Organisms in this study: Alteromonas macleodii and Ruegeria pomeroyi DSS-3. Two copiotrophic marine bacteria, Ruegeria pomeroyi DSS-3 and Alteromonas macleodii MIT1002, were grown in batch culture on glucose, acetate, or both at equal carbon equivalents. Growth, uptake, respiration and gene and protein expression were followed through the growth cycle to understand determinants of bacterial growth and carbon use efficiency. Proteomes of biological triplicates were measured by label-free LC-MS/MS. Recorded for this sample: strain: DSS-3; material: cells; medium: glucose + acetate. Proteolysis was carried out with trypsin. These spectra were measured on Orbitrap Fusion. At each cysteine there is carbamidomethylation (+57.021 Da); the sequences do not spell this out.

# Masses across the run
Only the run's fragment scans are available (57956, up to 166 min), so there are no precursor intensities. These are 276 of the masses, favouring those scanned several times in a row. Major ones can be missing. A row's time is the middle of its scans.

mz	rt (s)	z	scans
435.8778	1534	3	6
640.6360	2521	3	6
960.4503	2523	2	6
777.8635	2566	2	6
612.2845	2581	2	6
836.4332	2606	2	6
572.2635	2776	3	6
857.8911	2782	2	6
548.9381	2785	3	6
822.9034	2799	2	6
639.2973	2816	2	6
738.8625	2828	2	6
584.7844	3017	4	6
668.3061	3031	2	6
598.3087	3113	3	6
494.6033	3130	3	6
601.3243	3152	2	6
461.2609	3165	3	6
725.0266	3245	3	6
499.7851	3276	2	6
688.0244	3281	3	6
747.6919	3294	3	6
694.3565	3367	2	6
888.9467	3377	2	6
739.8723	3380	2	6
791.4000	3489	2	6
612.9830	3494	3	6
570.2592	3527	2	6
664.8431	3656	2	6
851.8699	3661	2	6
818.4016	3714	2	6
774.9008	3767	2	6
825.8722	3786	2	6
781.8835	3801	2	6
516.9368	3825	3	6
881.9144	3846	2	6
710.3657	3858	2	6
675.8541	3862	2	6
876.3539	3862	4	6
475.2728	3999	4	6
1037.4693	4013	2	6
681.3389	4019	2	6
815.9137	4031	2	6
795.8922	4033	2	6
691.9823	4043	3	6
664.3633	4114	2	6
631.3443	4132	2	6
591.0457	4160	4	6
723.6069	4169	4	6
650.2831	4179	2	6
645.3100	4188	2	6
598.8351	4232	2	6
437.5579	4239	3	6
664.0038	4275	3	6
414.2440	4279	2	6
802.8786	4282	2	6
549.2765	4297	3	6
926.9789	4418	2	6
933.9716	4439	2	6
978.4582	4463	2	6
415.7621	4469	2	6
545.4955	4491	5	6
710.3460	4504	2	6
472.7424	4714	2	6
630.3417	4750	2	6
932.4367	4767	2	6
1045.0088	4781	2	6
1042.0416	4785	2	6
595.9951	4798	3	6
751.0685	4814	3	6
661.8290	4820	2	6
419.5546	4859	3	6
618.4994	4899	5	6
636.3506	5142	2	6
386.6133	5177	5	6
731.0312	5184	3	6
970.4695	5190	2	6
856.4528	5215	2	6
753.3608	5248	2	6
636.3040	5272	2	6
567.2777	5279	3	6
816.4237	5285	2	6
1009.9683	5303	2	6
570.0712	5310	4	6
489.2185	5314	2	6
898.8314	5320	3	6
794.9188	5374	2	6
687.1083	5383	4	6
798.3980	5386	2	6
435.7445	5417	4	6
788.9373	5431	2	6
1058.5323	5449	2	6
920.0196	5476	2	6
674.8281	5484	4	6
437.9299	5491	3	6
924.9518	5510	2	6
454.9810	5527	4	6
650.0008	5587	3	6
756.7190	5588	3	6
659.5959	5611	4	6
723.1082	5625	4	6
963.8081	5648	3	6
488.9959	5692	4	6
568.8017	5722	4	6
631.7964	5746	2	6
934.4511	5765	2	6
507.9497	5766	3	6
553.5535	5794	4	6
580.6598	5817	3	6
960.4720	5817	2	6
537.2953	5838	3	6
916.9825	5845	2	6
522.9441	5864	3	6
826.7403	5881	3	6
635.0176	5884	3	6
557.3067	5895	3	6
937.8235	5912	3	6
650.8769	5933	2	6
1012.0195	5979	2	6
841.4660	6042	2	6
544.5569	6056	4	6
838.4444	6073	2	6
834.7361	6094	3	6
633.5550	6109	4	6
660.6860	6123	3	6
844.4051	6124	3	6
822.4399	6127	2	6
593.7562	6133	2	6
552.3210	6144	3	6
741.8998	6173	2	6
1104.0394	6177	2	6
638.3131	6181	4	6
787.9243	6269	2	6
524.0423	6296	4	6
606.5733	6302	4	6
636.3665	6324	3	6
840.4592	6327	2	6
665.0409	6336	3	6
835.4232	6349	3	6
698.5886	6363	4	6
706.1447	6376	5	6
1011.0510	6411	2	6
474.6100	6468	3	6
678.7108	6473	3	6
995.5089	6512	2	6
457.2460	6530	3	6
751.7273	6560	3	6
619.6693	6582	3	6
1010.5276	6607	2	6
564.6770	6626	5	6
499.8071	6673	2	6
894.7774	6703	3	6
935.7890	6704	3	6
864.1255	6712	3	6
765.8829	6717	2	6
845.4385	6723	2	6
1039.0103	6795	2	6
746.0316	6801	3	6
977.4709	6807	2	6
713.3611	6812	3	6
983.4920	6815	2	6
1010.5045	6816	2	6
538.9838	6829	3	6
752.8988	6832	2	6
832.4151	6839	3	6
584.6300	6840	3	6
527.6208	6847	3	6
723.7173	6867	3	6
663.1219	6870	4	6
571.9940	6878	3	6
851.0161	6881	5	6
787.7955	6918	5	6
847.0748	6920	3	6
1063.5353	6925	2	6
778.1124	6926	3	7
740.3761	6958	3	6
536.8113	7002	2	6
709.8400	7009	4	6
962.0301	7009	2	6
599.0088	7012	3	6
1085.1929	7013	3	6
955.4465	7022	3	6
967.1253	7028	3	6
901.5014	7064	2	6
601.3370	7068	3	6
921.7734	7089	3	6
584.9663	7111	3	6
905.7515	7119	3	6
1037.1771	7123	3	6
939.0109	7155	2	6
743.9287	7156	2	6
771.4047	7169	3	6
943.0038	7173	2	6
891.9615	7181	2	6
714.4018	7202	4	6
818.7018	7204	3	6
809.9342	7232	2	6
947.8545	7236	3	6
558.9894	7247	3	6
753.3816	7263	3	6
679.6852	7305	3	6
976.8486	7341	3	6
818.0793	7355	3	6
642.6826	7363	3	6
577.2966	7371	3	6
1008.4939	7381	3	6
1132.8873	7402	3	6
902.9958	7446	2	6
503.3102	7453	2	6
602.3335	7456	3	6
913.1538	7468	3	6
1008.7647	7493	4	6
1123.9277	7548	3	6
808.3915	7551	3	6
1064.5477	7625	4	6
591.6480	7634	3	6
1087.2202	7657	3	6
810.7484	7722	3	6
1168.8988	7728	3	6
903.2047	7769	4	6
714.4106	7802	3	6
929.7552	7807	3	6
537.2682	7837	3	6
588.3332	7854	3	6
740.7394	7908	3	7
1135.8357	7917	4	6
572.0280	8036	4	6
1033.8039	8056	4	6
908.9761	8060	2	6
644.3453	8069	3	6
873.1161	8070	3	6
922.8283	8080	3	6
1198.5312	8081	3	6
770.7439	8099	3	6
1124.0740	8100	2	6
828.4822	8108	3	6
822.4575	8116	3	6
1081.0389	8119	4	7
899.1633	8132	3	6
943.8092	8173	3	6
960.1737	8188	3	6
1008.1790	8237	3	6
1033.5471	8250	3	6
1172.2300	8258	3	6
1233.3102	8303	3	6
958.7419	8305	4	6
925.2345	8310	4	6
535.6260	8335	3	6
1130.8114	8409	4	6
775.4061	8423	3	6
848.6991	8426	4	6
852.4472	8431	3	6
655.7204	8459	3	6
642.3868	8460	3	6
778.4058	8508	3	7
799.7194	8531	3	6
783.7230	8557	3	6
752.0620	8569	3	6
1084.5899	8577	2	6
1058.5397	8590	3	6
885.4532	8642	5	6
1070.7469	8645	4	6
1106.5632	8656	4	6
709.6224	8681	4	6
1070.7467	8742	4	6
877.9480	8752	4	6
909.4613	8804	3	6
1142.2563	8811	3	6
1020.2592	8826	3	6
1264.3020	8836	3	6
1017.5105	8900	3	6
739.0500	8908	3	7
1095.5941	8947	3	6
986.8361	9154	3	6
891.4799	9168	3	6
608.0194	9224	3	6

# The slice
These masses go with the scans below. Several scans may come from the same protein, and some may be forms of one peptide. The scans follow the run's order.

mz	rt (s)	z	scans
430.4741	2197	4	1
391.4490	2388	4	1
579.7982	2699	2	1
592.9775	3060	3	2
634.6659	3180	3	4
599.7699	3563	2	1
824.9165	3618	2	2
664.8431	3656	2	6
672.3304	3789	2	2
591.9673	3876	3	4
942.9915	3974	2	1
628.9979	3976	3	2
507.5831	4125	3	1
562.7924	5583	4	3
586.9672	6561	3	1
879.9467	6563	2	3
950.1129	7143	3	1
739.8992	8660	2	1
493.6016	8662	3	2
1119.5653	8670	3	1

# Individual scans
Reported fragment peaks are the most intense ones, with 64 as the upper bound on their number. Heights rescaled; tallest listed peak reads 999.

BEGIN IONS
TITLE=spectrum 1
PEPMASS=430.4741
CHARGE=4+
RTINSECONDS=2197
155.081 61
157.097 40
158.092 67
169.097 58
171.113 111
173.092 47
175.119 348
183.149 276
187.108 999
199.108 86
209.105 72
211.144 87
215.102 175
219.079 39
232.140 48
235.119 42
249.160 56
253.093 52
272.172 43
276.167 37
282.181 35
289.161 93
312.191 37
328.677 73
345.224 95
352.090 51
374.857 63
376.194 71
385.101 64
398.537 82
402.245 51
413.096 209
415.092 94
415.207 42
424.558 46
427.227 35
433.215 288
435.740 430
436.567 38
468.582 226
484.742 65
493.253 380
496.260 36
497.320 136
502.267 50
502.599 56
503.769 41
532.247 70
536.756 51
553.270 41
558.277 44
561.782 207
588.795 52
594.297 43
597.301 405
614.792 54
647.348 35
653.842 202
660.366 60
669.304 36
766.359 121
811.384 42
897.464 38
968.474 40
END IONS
Leading candidate: DVTPIAHN(deam)GCRPPKR (0.99)
From: Small ribosomal subunit protein uS11 (rpsK, Q5LW33)
Ions assigned: y1-NH3 at 158.09, int(TP-CO) at 171.11, y1 at 175.12, int(PI-CO) at 183.15, a2 at 187.11, int(TP) at 199.11, int(AH) at 209.11, int(PI) at 211.14, b2 at 215.10, int(HN(deam)) at 253.09, int(PIA) at 282.18, int(TPI) at 312.19, y9+++ at 374.86, y10+++ at 398.54, y7-NH3++ at 427.23, y7++ at 435.74, y12+++ at 468.58, y8-NH3++ at 484.74, y8++ at 493.25, y4 at 497.32, y13+++ at 502.27, y13+++ 13C at 502.60, y9-NH3++ at 553.27, y9++ at 561.78, y10++ at 597.30, y11++ at 653.84, y8-NH3 at 968.47

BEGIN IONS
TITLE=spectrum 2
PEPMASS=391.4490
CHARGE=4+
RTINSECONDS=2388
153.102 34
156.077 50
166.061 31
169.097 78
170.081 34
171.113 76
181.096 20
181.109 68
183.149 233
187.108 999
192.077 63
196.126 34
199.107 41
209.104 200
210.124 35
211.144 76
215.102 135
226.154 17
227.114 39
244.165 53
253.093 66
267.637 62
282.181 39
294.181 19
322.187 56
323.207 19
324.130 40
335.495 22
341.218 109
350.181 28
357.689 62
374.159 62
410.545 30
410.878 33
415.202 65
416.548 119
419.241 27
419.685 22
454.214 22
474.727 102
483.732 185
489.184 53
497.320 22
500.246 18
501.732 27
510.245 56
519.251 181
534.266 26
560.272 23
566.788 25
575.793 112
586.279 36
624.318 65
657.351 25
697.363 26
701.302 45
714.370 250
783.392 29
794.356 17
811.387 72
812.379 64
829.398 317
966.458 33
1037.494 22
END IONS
Relative to scan 1, this peptide measures about 156.10 Da lighter. Recurring here: that scan's b2. Shifted by that mass, divided by the ion's charge: scan 1's y4 to 341.22 (y3 here), y7++ to 357.69 (y6++ here), y8++ to 415.20 (y7++ here), y9++ to 483.73 (y8++ here), y10++ to 519.25 (y9++ here).
Leading candidate: DVTPIAHN(deam)GCRPPK (0.99)
From: Small ribosomal subunit protein uS11 (rpsK, Q5LW33)
Ions assigned: y3++ at 171.11, int(TP-H2O) at 181.10, int(AH-CO) at 181.11, int(PI-CO) at 183.15, a2 at 187.11, int(TP) at 199.11, int(AH) at 209.10, int(PI) at 211.14, b2 at 215.10, y2-H2O at 226.15, y2 at 244.17, int(HN(deam)) at 253.09, int(PIA) at 282.18, int(IAH) at 322.19, y3-H2O at 323.21, int(AHN(deam)) at 324.13, y3 at 341.22, y6++ at 357.69, int(GCR) at 374.16, y7++ at 415.20, y11+++ at 416.55, int(PIAH) at 419.24, y8++ at 483.73, int(N(deam)GCR) at 489.18, y4 at 497.32, y9++ at 519.25, int(PIAHN(deam)) at 534.27, y10++ at 575.79, y11++ at 624.32, y5 at 657.35, y6 at 714.37, y7-NH3 at 812.38, y7 at 829.40, y8 at 966.46, y9 at 1037.49

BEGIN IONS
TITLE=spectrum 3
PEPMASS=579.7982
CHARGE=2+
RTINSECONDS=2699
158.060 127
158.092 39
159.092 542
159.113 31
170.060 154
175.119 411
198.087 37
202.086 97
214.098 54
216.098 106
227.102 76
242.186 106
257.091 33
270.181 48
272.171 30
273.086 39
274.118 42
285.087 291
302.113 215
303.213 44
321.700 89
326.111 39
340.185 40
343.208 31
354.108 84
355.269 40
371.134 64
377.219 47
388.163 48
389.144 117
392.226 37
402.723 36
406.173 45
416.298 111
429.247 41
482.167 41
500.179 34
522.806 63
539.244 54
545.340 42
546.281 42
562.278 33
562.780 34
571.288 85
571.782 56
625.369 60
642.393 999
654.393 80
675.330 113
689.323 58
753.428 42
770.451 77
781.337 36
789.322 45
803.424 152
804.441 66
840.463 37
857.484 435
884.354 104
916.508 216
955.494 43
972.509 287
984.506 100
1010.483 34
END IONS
Leading candidate: WDSQPEIKR (0.99)
From: NAD-dependent epimerase/dehydratase domain-containing protein (SPO2421, Q5LQR7)
Ions assigned: y1-NH3 at 158.09, Imm-W at 159.09, y1 at 175.12, int(SQ-H2O) at 198.09, int(SQ) at 216.10, int(PE) at 227.10, a2 at 274.12, b2 at 302.11, y2 at 303.21, y5++ at 321.70, int(PEI) at 340.19, b3-H2O at 371.13, y6-NH3++ at 377.22, b3 at 389.14, y3 at 416.30, y7++ at 429.25, b4-NH3 at 500.18, y4 at 545.34, precursor-NH3++ at 571.29, y5-NH3 at 625.37, y5 at 642.39, y6-NH3 at 753.43, y6 at 770.45, y7-NH3 at 840.46, y7 at 857.48, y8 at 972.51
Apparently also in the isolation window: LKLKEEIER, charge 2, m/z 579.35; its peaks: b2 at 242.19, b3 at 355.27, y5 at 675.33, y6 at 803.42, y7 at 916.51

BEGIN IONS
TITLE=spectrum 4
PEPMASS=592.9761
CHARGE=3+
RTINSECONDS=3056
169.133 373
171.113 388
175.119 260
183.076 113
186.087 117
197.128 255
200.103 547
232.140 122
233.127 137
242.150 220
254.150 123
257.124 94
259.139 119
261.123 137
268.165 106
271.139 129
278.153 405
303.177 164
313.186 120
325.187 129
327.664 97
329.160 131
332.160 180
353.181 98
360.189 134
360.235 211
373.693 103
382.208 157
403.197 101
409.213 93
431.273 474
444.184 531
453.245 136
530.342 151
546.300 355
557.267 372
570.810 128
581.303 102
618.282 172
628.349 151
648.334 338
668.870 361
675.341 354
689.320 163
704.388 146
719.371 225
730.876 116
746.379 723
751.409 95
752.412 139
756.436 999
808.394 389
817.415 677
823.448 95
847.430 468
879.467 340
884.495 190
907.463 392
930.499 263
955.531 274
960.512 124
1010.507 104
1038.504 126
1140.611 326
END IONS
Leading candidate: KSTPYAAQLAAEDAGRK (0.90)
From: Small ribosomal subunit protein uS11 (rpsK, Q5LW33)
Ions assigned: int(AAQ) at 271.14, int(AQL) at 313.19, int(PYA) at 332.16, b7++ at 360.19, y3 at 360.24, y7++ at 373.69, int(PYAA) at 403.20, y8++ at 409.21, y4 at 431.27, y5 at 546.30, b6 at 648.33, y6 at 675.34, b7 at 719.37, y14++ at 730.88, y7 at 746.38, y8 at 817.42, b8 at 847.43, y9 at 930.50, b9 at 960.51
Apparently also in the isolation window: RGDDLPPGVMK, charge 2, m/z 592.81; its peaks: y2 at 278.15, b4 at 444.18, b5 at 557.27, y6 at 628.35, b8 at 808.39, b9 at 907.46, b10 at 1038.50

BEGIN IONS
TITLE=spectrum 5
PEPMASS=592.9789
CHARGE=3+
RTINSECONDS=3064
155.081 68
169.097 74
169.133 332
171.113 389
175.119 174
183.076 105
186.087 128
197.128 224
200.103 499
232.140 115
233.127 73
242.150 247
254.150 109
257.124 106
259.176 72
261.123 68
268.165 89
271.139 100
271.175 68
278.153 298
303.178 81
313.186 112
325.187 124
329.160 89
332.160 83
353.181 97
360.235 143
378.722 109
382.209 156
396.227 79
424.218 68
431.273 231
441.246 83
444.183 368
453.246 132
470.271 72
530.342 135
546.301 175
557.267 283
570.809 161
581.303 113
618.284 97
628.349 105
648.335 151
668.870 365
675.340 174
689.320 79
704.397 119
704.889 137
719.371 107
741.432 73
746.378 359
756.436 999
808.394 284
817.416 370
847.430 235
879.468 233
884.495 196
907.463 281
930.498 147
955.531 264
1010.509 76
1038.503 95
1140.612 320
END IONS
Same precursor as scan 4 and at about the same time. Recurring here: scan 4's b8, y3, y4, y5, y6, y7, y8 and y9.
Leading candidate: KSTPYAAQLAAEDAGRK (0.99)
From: Small ribosomal subunit protein uS11 (rpsK, Q5LW33)
Ions assigned: y3 at 360.24, b4-H2O at 396.23, b8++ at 424.22, y4 at 431.27, y5 at 546.30, b6 at 648.34, y6 at 675.34, b7 at 719.37, y7 at 746.38, y8 at 817.42, b8 at 847.43, y9 at 930.50
Apparently also in the isolation window: RGDDLPPGVMK, charge 2, m/z 592.81; its peaks: y2 at 278.15, b4 at 444.18, b5 at 557.27, y6 at 628.35, y7 at 741.43, b8 at 808.39, b9 at 907.46, b10 at 1038.50

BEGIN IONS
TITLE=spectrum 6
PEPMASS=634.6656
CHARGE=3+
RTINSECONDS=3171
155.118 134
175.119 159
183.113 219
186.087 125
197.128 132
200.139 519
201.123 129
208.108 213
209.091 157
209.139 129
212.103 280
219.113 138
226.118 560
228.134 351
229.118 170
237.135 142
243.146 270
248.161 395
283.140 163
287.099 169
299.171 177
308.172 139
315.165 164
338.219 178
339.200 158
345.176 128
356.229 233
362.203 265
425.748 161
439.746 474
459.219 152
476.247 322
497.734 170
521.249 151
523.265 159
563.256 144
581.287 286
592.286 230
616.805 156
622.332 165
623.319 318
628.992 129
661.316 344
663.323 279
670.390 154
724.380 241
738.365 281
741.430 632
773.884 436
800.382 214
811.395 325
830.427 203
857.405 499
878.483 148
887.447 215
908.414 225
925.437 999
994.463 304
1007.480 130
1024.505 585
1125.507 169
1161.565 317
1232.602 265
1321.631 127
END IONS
Leading candidate: KNIASGVAHVNSTFNNTK (0.99)
From: Small ribosomal subunit protein uS11 (rpsK, Q5LW33)
Ions assigned: int(NI-CO) at 200.14, int(HV-CO) at 209.14, b2-NH3 at 226.12, int(NI) at 228.13, int(HV) at 237.14, b2 at 243.15, y2 at 248.16, int(NIA) at 299.17, int(VAH) at 308.17, int(ASGV) at 315.17, b3-H2O at 338.22, b3-NH3 at 339.20, y3-NH3 at 345.18, b3 at 356.23, y3 at 362.20, b9++ at 439.75, y4-NH3 at 459.22, y4 at 476.25, y10++ at 581.29, y11++ at 616.81, y5 at 623.32, precursor-NH3+++ at 628.99, b7 at 670.39, y14++ at 738.37, b8 at 741.43, y15++ at 773.88, y7 at 811.40, y16++ at 830.43, b9 at 878.48, y17++ at 887.45, y8-NH3 at 908.41, y8 at 925.44, y9-NH3 at 1007.48, y9 at 1024.51, y10 at 1161.57, y11 at 1232.60

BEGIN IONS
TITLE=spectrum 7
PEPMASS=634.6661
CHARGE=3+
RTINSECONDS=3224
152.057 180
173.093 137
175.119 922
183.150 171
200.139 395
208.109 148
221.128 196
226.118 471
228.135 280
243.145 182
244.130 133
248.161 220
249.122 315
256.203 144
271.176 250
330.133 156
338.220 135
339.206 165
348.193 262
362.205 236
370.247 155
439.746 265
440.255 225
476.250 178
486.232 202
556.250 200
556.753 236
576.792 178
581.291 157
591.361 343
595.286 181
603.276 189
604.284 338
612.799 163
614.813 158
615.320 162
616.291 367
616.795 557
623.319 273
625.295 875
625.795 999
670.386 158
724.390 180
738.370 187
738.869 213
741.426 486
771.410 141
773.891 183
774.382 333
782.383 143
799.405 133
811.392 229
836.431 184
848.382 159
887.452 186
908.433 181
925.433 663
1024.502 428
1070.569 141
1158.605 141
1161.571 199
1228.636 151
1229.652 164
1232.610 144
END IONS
Same precursor as scan 6. Recurring here: scan 6's y9, y10, y10++, y11, y11++, y14++, y15++ and y17++.
Leading candidate: KNIASGVAHVNSTFNNTK (0.99)
From: Small ribosomal subunit protein uS11 (rpsK, Q5LW33)
Ions assigned: y3-NH3++ at 173.09, b2-NH3 at 226.12, int(GVA) at 228.14, b2 at 243.15, int(SGV) at 244.13, y2 at 248.16, b3-H2O at 338.22, b3-NH3 at 339.21, y3 at 362.21, b9++ at 439.75, y4 at 476.25, y10++ at 581.29, y11++ at 616.80, y5 at 623.32, b7 at 670.39, b8-NH3 at 724.39, y14++ at 738.37, y14++ 13C at 738.87, b8 at 741.43, y15++ at 773.89, y7 at 811.39, y17++ at 887.45, y8 at 925.43, y9 at 1024.50, y10 at 1161.57, y11 at 1232.61

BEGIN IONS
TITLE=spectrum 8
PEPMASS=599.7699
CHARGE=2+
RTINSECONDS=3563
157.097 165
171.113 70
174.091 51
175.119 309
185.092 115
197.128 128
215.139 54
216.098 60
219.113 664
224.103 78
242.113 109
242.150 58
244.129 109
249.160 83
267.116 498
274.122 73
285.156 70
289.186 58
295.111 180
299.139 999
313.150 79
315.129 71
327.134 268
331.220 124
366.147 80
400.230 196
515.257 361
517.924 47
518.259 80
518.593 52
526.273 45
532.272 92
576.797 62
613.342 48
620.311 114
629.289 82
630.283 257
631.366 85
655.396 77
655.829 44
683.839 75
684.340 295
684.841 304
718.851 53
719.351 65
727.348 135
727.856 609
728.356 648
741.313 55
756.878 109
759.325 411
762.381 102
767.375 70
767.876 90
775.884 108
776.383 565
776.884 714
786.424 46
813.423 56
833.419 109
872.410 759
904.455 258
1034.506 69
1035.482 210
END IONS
Leading candidate: YYLEDDRPAG (0.99)
From: NAD-dependent epimerase/dehydratase domain-containing protein (SPO2421, Q5LQR7)
Ions assigned: y3 at 244.13, a2 at 299.14, b2 at 327.13, y4 at 400.23, y5 at 515.26, y6 at 630.28, y7-H2O at 741.31, y7 at 759.33, y8 at 872.41, y9 at 1035.48

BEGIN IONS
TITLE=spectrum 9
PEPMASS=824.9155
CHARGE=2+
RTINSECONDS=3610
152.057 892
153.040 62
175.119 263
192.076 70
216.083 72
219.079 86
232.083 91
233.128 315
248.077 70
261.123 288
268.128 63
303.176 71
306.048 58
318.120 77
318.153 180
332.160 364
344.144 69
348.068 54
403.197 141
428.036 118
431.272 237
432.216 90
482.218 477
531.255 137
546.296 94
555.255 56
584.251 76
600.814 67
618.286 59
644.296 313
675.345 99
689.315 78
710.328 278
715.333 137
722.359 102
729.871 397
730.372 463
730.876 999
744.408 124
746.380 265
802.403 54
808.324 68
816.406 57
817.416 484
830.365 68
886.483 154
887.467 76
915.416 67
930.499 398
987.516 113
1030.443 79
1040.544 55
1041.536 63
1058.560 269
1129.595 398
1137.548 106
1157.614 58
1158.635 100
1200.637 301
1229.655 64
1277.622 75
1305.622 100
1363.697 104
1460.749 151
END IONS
Compared with scan 4, this peptide measures about 128.09 Da lighter. Recurring here: that scan's y4, y5, y6, y7, y8, y9 and y14++.
Leading candidate: STPYAAQLAAEDAGRK (0.99)
From: Small ribosomal subunit protein uS11 (rpsK, Q5LW33)
Ions assigned: b3-H2O at 268.13, int(PYA) at 332.16, int(PYAA) at 403.20, y4 at 431.27, int(PYAAQ) at 531.26, y5 at 546.30, y12++ at 600.81, y6 at 675.35, y14-NH3++ at 722.36, y14++ at 730.88, y7 at 746.38, precursor-NH3++ at 816.41, y8 at 817.42, y9 at 930.50, y10-H2O at 1040.54, y10-NH3 at 1041.54, y10 at 1058.56, y11 at 1129.60, y12 at 1200.64, y13 at 1363.70, y14 at 1460.75

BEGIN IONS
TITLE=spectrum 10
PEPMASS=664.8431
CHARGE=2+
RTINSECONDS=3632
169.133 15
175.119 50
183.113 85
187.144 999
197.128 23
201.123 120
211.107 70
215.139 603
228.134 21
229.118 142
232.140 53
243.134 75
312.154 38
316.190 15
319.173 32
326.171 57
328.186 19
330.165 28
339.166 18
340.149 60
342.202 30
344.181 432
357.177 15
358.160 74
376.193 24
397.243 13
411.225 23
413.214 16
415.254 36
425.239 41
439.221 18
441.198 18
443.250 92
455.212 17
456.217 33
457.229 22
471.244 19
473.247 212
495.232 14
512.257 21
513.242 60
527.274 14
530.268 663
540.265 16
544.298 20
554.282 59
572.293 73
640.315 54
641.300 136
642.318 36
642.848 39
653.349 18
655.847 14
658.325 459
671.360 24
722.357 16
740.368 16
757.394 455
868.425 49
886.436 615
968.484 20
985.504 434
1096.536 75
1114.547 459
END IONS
Leading candidate: TLEVEVQGPGSGR (0.99)
From: Small ribosomal subunit protein uS11 (rpsK, Q5LW33)
Ions assigned: y1 at 175.12, a2 at 187.14, b2-H2O at 197.13, int(EV-CO) at 201.12, int(EV-H2O) at 211.11, b2 at 215.14, int(VQ) at 228.13, int(EV) at 229.12, y2 at 232.14, int(LE) at 243.13, a3 at 316.19, y3 at 319.17, b3-H2O at 326.17, int(VEV) at 328.19, int(EVQ-H2O) at 339.17, int(EVE-H2O) at 340.15, int(LEV) at 342.20, b3 at 344.18, int(EVQ) at 357.18, int(EVE) at 358.16, y4 at 376.19, a4 at 415.25, b4-H2O at 425.24, b4 at 443.25, y5-NH3 at 456.22, int(EVEV) at 457.23, int(LEVE) at 471.24, y5 at 473.25, y6-H2O at 512.26, y6-NH3 at 513.24, y6 at 530.27, a5 at 544.30, b5-H2O at 554.28, b5 at 572.29, y7-H2O at 640.32, y7-NH3 at 641.30, b6-H2O at 653.35, y7 at 658.33, b6 at 671.36, y8-NH3 at 740.37, y8 at 757.39, y9-H2O at 868.43, y9 at 886.44, y10-NH3 at 968.48, y10 at 985.50, y11-H2O at 1096.54, y11 at 1114.55

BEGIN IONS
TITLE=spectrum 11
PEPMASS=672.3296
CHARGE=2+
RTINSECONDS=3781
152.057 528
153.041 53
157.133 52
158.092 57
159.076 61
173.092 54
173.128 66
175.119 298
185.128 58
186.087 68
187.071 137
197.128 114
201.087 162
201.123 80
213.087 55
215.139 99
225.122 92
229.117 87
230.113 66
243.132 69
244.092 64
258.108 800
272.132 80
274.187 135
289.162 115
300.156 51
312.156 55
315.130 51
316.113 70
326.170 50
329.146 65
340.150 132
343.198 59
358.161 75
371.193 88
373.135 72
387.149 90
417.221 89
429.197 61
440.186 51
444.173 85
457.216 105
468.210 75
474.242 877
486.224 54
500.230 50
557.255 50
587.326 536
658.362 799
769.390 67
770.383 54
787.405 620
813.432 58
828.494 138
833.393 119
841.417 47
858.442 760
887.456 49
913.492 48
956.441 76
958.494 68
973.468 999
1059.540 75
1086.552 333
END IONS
Leading candidate: GAELDAEALGQNR (0.99)
From: NAD-dependent epimerase/dehydratase domain-containing protein (SPO2421, Q5LQR7)
Ions assigned: int(AL-CO) at 157.13, y1-NH3 at 158.09, int(DA-CO) at 159.08, int(AE-CO) at 173.09, y1 at 175.12, int(AL) at 185.13, int(GQ) at 186.09, int(DA) at 187.07, int(AE) at 201.09, int(LD-CO) at 201.12, int(EL-CO) at 215.14, int(EL-H2O) at 225.12, int(LD) at 229.12, a3 at 230.11, int(EL) at 243.13, b3 at 258.11, y2-NH3 at 272.13, y2 at 289.16, int(LDA) at 300.16, int(DAE) at 316.11, int(ELD-H2O) at 340.15, a4 at 343.20, int(ELD) at 358.16, b4 at 371.19, int(DAEA) at 387.15, y3 at 417.22, int(AELD) at 429.20, y4-NH3 at 457.22, b5-H2O at 468.21, y4 at 474.24, b5 at 486.22, b6 at 557.26, y5 at 587.33, y6 at 658.36, y7-H2O at 769.39, y7-NH3 at 770.38, y7 at 787.41, y8-NH3 at 841.42, y8 at 858.44, y9-NH3 at 956.44, y9 at 973.47, y10 at 1086.55

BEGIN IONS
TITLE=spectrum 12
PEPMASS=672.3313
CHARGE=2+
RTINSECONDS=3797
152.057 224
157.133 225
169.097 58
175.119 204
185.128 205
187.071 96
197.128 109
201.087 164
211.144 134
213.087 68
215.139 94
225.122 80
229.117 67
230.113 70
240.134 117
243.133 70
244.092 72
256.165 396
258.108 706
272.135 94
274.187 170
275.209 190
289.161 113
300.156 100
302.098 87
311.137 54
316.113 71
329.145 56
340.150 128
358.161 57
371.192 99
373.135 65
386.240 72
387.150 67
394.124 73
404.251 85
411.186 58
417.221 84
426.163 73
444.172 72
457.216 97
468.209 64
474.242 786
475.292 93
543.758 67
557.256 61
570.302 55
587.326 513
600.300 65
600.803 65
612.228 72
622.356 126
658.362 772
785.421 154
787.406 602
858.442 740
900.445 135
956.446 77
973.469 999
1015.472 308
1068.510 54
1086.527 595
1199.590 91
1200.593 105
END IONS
The same precursor as scan 11 and at about the same time. The peaks in common include scan 11's y2, y3, y4, y5, y6, y7, y8 and y9.
Leading candidate: GAELDAEALGQNR (0.99)
From: NAD-dependent epimerase/dehydratase domain-containing protein (SPO2421, Q5LQR7)
Ions assigned: int(AL-CO) at 157.13, y1 at 175.12, int(AL) at 185.13, int(DA) at 187.07, int(AE) at 201.09, int(EL-CO) at 215.14, int(EL-H2O) at 225.12, int(LD) at 229.12, a3 at 230.11, int(EL) at 243.13, b3 at 258.11, y2-NH3 at 272.14, y2 at 289.16, int(LDA) at 300.16, int(DAE) at 316.11, int(ELD-H2O) at 340.15, int(ELD) at 358.16, b4 at 371.19, int(DAEA) at 387.15, y3 at 417.22, y4-NH3 at 457.22, b5-H2O at 468.21, y4 at 474.24, b6 at 557.26, y5-NH3 at 570.30, y5 at 587.33, y6 at 658.36, y7 at 787.41, y8 at 858.44, y9-NH3 at 956.45, y9 at 973.47
Apparently also in the isolation window: AALADDYFAEKK, charge 2, m/z 671.34; its peaks: b3 at 256.17, y2 at 275.21, y3 at 404.25, y5 at 622.36, y6 at 785.42, y7 at 900.45, y8 at 1015.47, y10 at 1199.59

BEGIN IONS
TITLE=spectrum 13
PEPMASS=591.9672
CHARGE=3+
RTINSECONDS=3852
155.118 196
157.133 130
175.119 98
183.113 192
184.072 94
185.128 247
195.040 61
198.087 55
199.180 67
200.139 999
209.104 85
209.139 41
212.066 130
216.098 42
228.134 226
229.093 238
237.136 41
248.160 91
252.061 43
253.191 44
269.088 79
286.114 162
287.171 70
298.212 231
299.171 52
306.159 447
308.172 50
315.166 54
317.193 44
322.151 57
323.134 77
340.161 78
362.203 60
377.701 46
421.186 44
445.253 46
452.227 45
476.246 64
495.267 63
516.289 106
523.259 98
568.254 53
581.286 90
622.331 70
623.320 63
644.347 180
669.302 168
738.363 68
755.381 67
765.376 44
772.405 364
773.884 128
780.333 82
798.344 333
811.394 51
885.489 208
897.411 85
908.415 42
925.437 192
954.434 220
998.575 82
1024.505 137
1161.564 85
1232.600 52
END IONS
Against scan 6, the neutral mass is about 128.10 Da lighter. The peaks in common include that scan's y7, y8, y9, y10, y10++, y11, y14++ and y15++. Shifted by that mass: that scan's b3 to 228.13 (b2 here).
Leading candidate: NIASGVAHVNSTFNNTK (0.99)
From: Small ribosomal subunit protein uS11 (rpsK, Q5LW33)
Ions assigned: int(ASG-H2O) at 198.09, a2 at 200.14, int(ASG) at 216.10, b2 at 228.13, y2 at 248.16, b3 at 299.17, int(VAH) at 308.17, int(ASGV) at 315.17, y3 at 362.20, y4 at 476.25, y10++ at 581.29, y5 at 623.32, y14++ at 738.36, y15-NH3++ at 765.38, y15++ at 773.88, y7 at 811.39, y8-NH3 at 908.42, y8 at 925.44, y9 at 1024.51, y10 at 1161.56, y11 at 1232.60

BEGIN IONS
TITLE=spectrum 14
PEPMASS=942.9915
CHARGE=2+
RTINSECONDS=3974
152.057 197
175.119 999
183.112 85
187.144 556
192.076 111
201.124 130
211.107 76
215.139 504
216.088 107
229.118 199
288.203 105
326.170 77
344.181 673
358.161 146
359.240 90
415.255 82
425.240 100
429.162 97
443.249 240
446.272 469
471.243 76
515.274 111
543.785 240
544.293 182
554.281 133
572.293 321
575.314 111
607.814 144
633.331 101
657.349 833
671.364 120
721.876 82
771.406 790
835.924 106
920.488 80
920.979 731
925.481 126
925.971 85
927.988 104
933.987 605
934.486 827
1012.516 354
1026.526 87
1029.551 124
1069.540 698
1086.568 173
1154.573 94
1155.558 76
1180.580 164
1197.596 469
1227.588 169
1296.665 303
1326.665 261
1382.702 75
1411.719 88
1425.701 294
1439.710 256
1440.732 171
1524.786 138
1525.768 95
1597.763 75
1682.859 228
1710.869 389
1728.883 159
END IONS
Relative to scan 10, the neutral mass is about 556.30 Da heavier. Shared peaks include scan 10's b2, b3, b4, b5, b6 and y1. Moved by the same mass: scan 10's y5 to 1029.55 (y10 here), y6 to 1086.57 (y11 here).
Leading candidate: TLEVEVQGPGSGRESALR (0.99)
From: Small ribosomal subunit protein uS11 (rpsK, Q5LW33)
Ions assigned: y1 at 175.12, a2 at 187.14, int(EV-CO) at 201.12, int(EV-H2O) at 211.11, b2 at 215.14, int(EV) at 229.12, y2 at 288.20, b3-H2O at 326.17, b3 at 344.18, int(EVE) at 358.16, y3 at 359.24, a4 at 415.26, b4-H2O at 425.24, b4 at 443.25, y4 at 446.27, int(LEVE) at 471.24, y10++ at 515.27, y11++ at 543.79, a5 at 544.29, b5-H2O at 554.28, b5 at 572.29, y5 at 575.31, y12++ at 607.81, y13++ at 657.35, b6 at 671.36, y14++ at 721.88, y15++ at 771.41, y16++ at 835.92, precursor-H2O++ at 933.99, precursor-NH3++ at 934.49, y10-NH3 at 1012.52, y10 at 1029.55, y11-NH3 at 1069.54, y11 at 1086.57, b12 at 1154.57, y12-NH3 at 1197.60, y13-NH3 at 1296.67, a14 at 1411.72, y14-NH3 at 1425.70, b14 at 1439.71, y15-NH3 at 1524.79, b16 at 1597.76, a17 at 1682.86, b17 at 1710.87

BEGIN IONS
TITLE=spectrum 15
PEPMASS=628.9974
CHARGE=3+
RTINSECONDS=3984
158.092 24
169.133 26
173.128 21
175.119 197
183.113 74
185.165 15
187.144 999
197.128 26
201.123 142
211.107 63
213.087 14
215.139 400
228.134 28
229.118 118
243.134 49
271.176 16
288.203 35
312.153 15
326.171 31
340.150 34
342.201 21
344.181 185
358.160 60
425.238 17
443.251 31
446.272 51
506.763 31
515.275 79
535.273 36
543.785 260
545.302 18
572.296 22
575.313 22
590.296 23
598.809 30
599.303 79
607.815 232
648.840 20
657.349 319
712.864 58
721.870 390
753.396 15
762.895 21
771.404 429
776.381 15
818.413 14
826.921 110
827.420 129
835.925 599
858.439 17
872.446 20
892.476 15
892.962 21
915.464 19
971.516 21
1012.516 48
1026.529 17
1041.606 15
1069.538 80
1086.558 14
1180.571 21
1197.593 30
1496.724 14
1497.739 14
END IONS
Same neutral mass as scan 14, in a different charge state and at about the same time. Shared peaks include scan 14's y10++, y11, y11++, y12++, y13++, y14++, y15++ and y16++.
Leading candidate: TLEVEVQGPGSGRESALR (0.99)
From: Small ribosomal subunit protein uS11 (rpsK, Q5LW33)
Ions assigned: y1-NH3 at 158.09, y1 at 175.12, a2 at 187.14, b2-H2O at 197.13, int(EV-CO) at 201.12, int(EV-H2O) at 211.11, b2 at 215.14, int(VQ) at 228.13, int(EV) at 229.12, int(LE) at 243.13, y2-NH3 at 271.18, y2 at 288.20, b3-H2O at 326.17, int(EVE-H2O) at 340.15, int(LEV) at 342.20, b3 at 344.18, int(EVE) at 358.16, b4-H2O at 425.24, b4 at 443.25, y4 at 446.27, y10-NH3++ at 506.76, y10++ at 515.28, y11-NH3++ at 535.27, y11++ at 543.79, b5 at 572.30, y5 at 575.31, y12-H2O++ at 598.81, y12-NH3++ at 599.30, y12++ at 607.82, y13-NH3++ at 648.84, y13++ at 657.35, y14-H2O++ at 712.86, y14++ at 721.87, y15-NH3++ at 762.90, y15++ at 771.40, y16-H2O++ at 826.92, y16-NH3++ at 827.42, y16++ at 835.93, y8-NH3 at 858.44, y17++ at 892.48, y9-NH3 at 915.46, y10-NH3 at 1012.52, y11-NH3 at 1069.54, y11 at 1086.56, y12-NH3 at 1197.59

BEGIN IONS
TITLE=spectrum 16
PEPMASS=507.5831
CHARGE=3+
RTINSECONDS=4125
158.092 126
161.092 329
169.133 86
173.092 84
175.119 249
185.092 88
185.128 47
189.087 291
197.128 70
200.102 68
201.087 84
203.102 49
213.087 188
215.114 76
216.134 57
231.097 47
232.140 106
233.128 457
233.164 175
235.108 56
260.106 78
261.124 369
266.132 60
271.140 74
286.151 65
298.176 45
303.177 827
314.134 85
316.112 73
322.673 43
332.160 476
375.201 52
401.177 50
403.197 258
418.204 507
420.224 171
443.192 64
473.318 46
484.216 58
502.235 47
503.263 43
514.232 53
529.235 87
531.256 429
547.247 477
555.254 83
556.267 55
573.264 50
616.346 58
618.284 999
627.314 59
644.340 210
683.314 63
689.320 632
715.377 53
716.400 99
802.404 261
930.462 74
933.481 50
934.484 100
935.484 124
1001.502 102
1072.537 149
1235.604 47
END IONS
Relative to scan 9, this peptide measures about 128.09 Da lighter. Shifted by that mass: that scan's y4 to 303.18 (y3 here), y5 to 418.20 (y4 here), y6 to 547.25 (y5 here), y7 to 618.28 (y6 here), y8 to 689.32 (y7 here).
Leading candidate: STPYAAQLAAEDAGR (0.99)
From: Small ribosomal subunit protein uS11 (rpsK, Q5LW33)
Ions assigned: y1-NH3 at 158.09, a2 at 161.09, int(AE-CO) at 173.09, y1 at 175.12, int(LA) at 185.13, b2 at 189.09, int(AQ) at 200.10, int(AE) at 201.09, y2-NH3 at 215.11, y2 at 232.14, int(PY-CO) at 233.13, int(YA) at 235.11, int(PY) at 261.12, int(AAQ) at 271.14, y3-NH3 at 286.15, y3 at 303.18, int(AED) at 316.11, int(PYA) at 332.16, y4-NH3 at 401.18, int(PYAA) at 403.20, y4 at 418.20, y5-H2O at 529.24, int(PYAAQ) at 531.26, y5 at 547.25, b6-H2O at 573.26, y6 at 618.28, int(PYAAQL) at 644.34, y7 at 689.32, y8 at 802.40, y9 at 930.46, y10 at 1001.50, y11 at 1072.54, y12 at 1235.60

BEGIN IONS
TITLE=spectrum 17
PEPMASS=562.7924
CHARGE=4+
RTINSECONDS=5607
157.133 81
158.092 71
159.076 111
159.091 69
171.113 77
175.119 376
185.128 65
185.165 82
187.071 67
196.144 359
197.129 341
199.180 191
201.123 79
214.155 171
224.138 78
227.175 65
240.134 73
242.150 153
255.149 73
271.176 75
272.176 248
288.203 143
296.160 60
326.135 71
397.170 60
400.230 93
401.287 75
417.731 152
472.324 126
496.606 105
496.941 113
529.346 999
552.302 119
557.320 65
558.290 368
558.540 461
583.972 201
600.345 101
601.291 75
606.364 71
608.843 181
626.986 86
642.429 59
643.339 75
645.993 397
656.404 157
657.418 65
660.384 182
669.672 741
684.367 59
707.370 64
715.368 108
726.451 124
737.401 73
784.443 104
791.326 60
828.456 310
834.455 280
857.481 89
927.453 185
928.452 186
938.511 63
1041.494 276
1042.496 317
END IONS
Leading candidate: QIAGEFDRDLGTERPFAGLR (0.99)
From: Ubiquinone biosynthesis O-methyltransferase (ubiG, Q5LWM6)
Ions assigned: y1-NH3 at 158.09, y1 at 175.12, a2 at 214.16, b2-H2O at 224.14, b2 at 242.15, y2-NH3 at 271.18, y2 at 288.20, b3-NH3 at 296.16, y7-NH3++ at 400.23, y13+++ at 496.61, y13+++ 13C at 496.94, y10++ at 552.30, precursor-H2O++++ at 558.29, precursor-NH3++++ at 558.54, y15+++ at 583.97, y11++ at 608.84, y16+++ at 626.99, y17+++ at 645.99, y6 at 660.38, y18+++ at 669.67, y19+++ at 707.37

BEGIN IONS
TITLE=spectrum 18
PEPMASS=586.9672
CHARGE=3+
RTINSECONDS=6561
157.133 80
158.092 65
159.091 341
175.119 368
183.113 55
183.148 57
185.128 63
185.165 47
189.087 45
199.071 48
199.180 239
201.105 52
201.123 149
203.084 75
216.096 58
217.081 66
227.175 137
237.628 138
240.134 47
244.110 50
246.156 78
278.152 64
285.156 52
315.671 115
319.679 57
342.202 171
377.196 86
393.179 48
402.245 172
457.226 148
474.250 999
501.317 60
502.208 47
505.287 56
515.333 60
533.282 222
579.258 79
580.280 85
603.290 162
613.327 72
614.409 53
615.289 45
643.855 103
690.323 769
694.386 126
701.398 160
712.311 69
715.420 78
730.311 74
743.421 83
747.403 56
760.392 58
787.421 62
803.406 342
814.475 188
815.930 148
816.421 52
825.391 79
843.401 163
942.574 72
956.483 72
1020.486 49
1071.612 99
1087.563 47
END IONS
Leading candidate: LLDIGCGGGLLSEPMAR (0.99)
From: Ubiquinone biosynthesis O-methyltransferase (ubiG, Q5LWM6)
Ions assigned: y1-NH3 at 158.09, y1 at 175.12, int(LS-H2O) at 183.11, int(SE-CO) at 189.09, int(SE-H2O) at 199.07, a2 at 199.18, int(LS) at 201.12, int(MA) at 203.08, int(SE) at 217.08, b2 at 227.18, y4++ at 237.63, y2 at 246.16, int(GGGL) at 285.16, b3 at 342.20, y3 at 377.20, y4-NH3 at 457.23, y4 at 474.25, y5 at 603.29, y12-H2O++ at 615.29, y6 at 690.32, y7 at 803.41, b9-H2O at 825.39, b9 at 843.40, b10 at 956.48, y11 at 1087.56

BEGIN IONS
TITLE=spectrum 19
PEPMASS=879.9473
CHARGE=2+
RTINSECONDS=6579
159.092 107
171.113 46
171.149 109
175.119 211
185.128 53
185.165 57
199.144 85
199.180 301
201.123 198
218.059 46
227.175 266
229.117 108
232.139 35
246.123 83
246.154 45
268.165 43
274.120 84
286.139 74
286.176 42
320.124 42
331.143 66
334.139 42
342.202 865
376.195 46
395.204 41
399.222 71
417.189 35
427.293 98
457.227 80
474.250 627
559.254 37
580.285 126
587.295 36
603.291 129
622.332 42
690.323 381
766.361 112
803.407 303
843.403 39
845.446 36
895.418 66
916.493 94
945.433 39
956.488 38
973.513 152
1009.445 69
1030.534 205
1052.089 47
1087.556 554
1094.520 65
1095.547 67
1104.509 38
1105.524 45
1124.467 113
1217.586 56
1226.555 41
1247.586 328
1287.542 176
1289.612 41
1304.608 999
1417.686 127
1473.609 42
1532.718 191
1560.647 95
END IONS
The same neutral mass as scan 18, in a different charge state and at about the same time. Recurring here: scan 18's b10, y1, y2, y4, y5, y6, y7 and y11.
Leading candidate: LLDIGCGGGLLSEPMAR (0.99)
From: Ubiquinone biosynthesis O-methyltransferase (ubiG, Q5LWM6)
Ions assigned: int(IG) at 171.11, y1 at 175.12, a2 at 199.18, int(LS) at 201.12, int(GC) at 218.06, b2 at 227.18, int(LD) at 229.12, y2 at 246.15, int(DIG) at 286.14, int(IGC) at 331.14, b3 at 342.20, int(LDIG) at 399.22, y4-NH3 at 457.23, y4 at 474.25, y5 at 603.29, y6 at 690.32, y7 at 803.41, b9 at 843.40, y8 at 916.49, b10 at 956.49, y9 at 973.51, y10 at 1030.53, y11 at 1087.56, y12 at 1247.59, y13 at 1304.61, y14 at 1417.69, y15 at 1532.72

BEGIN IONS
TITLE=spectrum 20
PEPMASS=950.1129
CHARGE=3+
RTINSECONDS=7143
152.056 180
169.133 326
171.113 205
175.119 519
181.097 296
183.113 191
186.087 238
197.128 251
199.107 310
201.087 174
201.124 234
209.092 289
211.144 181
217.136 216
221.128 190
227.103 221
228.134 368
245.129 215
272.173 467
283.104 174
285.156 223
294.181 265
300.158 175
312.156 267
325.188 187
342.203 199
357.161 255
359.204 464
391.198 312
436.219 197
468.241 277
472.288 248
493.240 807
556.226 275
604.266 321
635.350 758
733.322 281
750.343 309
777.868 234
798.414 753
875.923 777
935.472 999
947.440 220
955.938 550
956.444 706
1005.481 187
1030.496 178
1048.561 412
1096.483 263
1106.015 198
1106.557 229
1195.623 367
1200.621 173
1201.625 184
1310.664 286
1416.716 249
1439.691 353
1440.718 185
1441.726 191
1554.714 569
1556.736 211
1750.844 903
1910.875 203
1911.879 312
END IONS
Leading candidate: EPLNGQEAVCPVDEDFLHYYLSPR (0.99)
From: NAD-dependent epimerase/dehydratase domain-containing protein (SPO2421, Q5LQR7)
Ions assigned: int(PV-CO) at 169.13, int(AV) at 171.11, y1 at 175.12, int(LS-H2O) at 183.11, int(GQ) at 186.09, int(PV) at 197.13, a2 at 199.11, int(EA) at 201.09, int(LS) at 201.12, b2-H2O at 209.09, int(PL) at 211.14, b2 at 227.10, y4-NH3++ at 228.13, y2 at 272.17, int(LNG) at 285.16, int(EAV) at 300.16, int(PVD) at 312.16, int(PLN) at 325.19, int(VCP) at 357.16, y3 at 359.20, y6-NH3++ at 391.20, b4-H2O at 436.22, y7++ at 468.24, y4 at 472.29, b5-H2O at 493.24, int(PVDED) at 556.23, y5 at 635.35, b7-H2O at 750.34, y12++ at 777.87, y6 at 798.41, y14++ at 875.92, y7 at 935.47, y15-NH3++ at 947.44, y15++ at 955.94, y15++ 13C at 956.44, y16++ at 1005.48, y8 at 1048.56, y9 at 1195.62, y10 at 1310.66, y11 at 1439.69, y12 at 1554.71, y14 at 1750.84, y15 at 1910.88, y15 13C at 1911.88

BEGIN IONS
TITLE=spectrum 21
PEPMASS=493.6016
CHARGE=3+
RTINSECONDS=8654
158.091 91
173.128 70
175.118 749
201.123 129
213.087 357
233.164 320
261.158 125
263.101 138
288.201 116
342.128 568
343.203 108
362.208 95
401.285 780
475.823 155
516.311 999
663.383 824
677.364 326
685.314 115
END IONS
Leading candidate: FITPDELFDLLR (0.99)
From: Ubiquinone biosynthesis O-methyltransferase (ubiG, Q5LWM6)
Ions assigned: y1-NH3 at 158.09, y1 at 175.12, int(PD) at 213.09, a2 at 233.16, b2 at 261.16, int(FD) at 263.10, y2 at 288.20, int(PDE) at 342.13, b3 at 362.21, y3 at 401.29, y4 at 516.31, y5 at 663.38, b6-H2O at 685.31

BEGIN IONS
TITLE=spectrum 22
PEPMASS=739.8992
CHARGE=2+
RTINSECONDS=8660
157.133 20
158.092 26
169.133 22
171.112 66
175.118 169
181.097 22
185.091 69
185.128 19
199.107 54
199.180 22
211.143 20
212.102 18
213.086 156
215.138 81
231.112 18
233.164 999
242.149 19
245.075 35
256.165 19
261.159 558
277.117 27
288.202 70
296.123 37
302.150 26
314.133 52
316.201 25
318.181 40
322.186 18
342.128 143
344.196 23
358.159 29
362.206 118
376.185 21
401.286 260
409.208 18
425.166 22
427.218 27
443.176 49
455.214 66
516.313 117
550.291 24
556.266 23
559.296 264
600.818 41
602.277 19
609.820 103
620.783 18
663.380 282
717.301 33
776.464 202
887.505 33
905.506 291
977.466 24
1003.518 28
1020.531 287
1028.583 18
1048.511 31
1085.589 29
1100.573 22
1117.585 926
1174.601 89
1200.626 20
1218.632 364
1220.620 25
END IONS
The same neutral mass as scan 21, in a different charge state and at about the same time. Recurring here: scan 21's b2, b3, y1, y2, y3, y4 and y5.
Leading candidate: FITPDELFDLLR (0.99)
From: Ubiquinone biosynthesis O-methyltransferase (ubiG, Q5LWM6)
Ions assigned: y1-NH3 at 158.09, int(TP-CO) at 171.11, y1 at 175.12, int(TP-H2O) at 181.10, int(PD-CO) at 185.09, int(TP) at 199.11, int(PD) at 213.09, int(IT) at 215.14, a2 at 233.16, int(DE) at 245.08, b2 at 261.16, y2 at 288.20, int(TPD-H2O) at 296.12, int(TPD) at 314.13, int(PDE) at 342.13, b3-H2O at 344.20, int(DEL) at 358.16, b3 at 362.21, int(LFD) at 376.19, y3 at 401.29, int(ITPD) at 427.22, int(TPDE) at 443.18, int(PDEL) at 455.21, y4 at 516.31, y9-H2O++ at 550.29, y9++ at 559.30, y10-H2O++ at 600.82, int(PDELF) at 602.28, y10++ at 609.82, y5 at 663.38, int(PDELFD) at 717.30, y6 at 776.46, y7 at 905.51, y8 at 1020.53, y9 at 1117.59, y10-H2O at 1200.63, y10 at 1218.63

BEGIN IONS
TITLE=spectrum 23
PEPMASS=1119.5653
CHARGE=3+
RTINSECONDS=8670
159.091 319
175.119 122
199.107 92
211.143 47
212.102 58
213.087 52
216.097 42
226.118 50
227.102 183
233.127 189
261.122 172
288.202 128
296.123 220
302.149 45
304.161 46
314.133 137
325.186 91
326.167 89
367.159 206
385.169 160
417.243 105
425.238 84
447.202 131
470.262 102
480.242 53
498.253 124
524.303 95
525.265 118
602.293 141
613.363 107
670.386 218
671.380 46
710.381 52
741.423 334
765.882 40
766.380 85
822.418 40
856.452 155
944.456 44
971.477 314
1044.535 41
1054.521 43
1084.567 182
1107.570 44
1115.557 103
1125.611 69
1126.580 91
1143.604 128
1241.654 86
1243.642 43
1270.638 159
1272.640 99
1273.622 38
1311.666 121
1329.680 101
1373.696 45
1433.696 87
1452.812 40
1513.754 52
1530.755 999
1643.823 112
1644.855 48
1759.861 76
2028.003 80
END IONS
Leading candidate: FTAAGTAPDLVVWPESALPYWLDDAGPVLER (0.99)
From: Apolipoprotein N-acyltransferase (cutE, Q5LLL3)
Ions assigned: Imm-W at 159.09, y1 at 175.12, int(PE-CO) at 199.11, int(LP) at 211.14, int(PD) at 213.09, int(AGP) at 226.12, int(PE) at 227.10, int(PY-CO) at 233.13, int(PY) at 261.12, int(PES-H2O) at 296.12, b3-H2O at 302.15, y2 at 304.16, int(PES) at 314.13, int(AGPV) at 325.19, int(TAPD) at 385.17, y3 at 417.24, int(PDLV) at 425.24, int(PYW) at 447.20, int(PESAL) at 498.25, int(PDLVV) at 524.30, b7-H2O at 602.29, y5 at 613.36, y6 at 670.39, int(PDLVVW) at 710.38, y7 at 741.42, y13++ at 765.88, y14++ at 822.42, y8 at 856.45, y9 at 971.48, b11 at 1044.54, y10 at 1084.57, b12 at 1143.60, y11 at 1270.64, b13-H2O at 1311.67, b13 at 1329.68, y12 at 1433.70, y13 at 1530.76, y18 at 2028.00

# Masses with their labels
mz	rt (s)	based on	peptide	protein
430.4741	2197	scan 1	DVTPIAHN(deam)GCRPPKR	rpsK
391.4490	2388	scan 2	DVTPIAHN(deam)GCRPPK	rpsK
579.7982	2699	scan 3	WDSQPEIKR	NAD-dependent epimerase/dehydratase domain-containing protein (Q5LQR7)
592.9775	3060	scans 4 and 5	KSTPYAAQLAAEDAGRK	rpsK
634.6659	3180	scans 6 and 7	KNIASGVAHVNSTFNNTK	rpsK
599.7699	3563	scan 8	YYLEDDRPAG	NAD-dependent epimerase/dehydratase domain-containing protein (Q5LQR7)
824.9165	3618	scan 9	STPYAAQLAAEDAGRK	rpsK
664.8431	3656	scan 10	TLEVEVQGPGSGR	rpsK
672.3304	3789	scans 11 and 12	GAELDAEALGQNR	NAD-dependent epimerase/dehydratase domain-containing protein (Q5LQR7)
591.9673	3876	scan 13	NIASGVAHVNSTFNNTK	rpsK
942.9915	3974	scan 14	TLEVEVQGPGSGRESALR	rpsK
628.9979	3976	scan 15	TLEVEVQGPGSGRESALR	rpsK
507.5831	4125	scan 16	STPYAAQLAAEDAGR	rpsK
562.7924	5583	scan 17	QIAGEFDRDLGTERPFAGLR	ubiG
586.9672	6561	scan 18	LLDIGCGGGLLSEPMAR	ubiG
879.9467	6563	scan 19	LLDIGCGGGLLSEPMAR	ubiG
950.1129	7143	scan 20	EPLNGQEAVCPVDEDFLHYYLSPR	NAD-dependent epimerase/dehydratase domain-containing protein (Q5LQR7)
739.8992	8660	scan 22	FITPDELFDLLR	ubiG
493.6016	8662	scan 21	FITPDELFDLLR	ubiG
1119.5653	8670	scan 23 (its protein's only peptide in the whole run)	FTAAGTAPDLVVWPESALPYWLDDAGPVLER	cutE (rests on one peptide)

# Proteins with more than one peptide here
- Scans 1, 2, 4, 5, 6, 7, 9, 10, 13, 14, 15 and 16: 9 peptides of Small ribosomal subunit protein uS11 (rpsK, Q5LW33). These scans cover residues 15-32, 58-74, 82-99 and 113-127 of its 130 residues.
- Scans 3, 8, 11, 12 and 20: 4 peptides of NAD-dependent epimerase/dehydratase domain-containing protein (SPO2421, Q5LQR7). These scans cover residues 198-221, 230-242, 274-282 and 313-322 of its 322 residues.
- Scans 17, 18, 19, 21 and 22: 3 peptides of Ubiquinone biosynthesis O-methyltransferase (ubiG, Q5LWM6). These scans cover residues 47-83 and 197-208 of its 248 residues.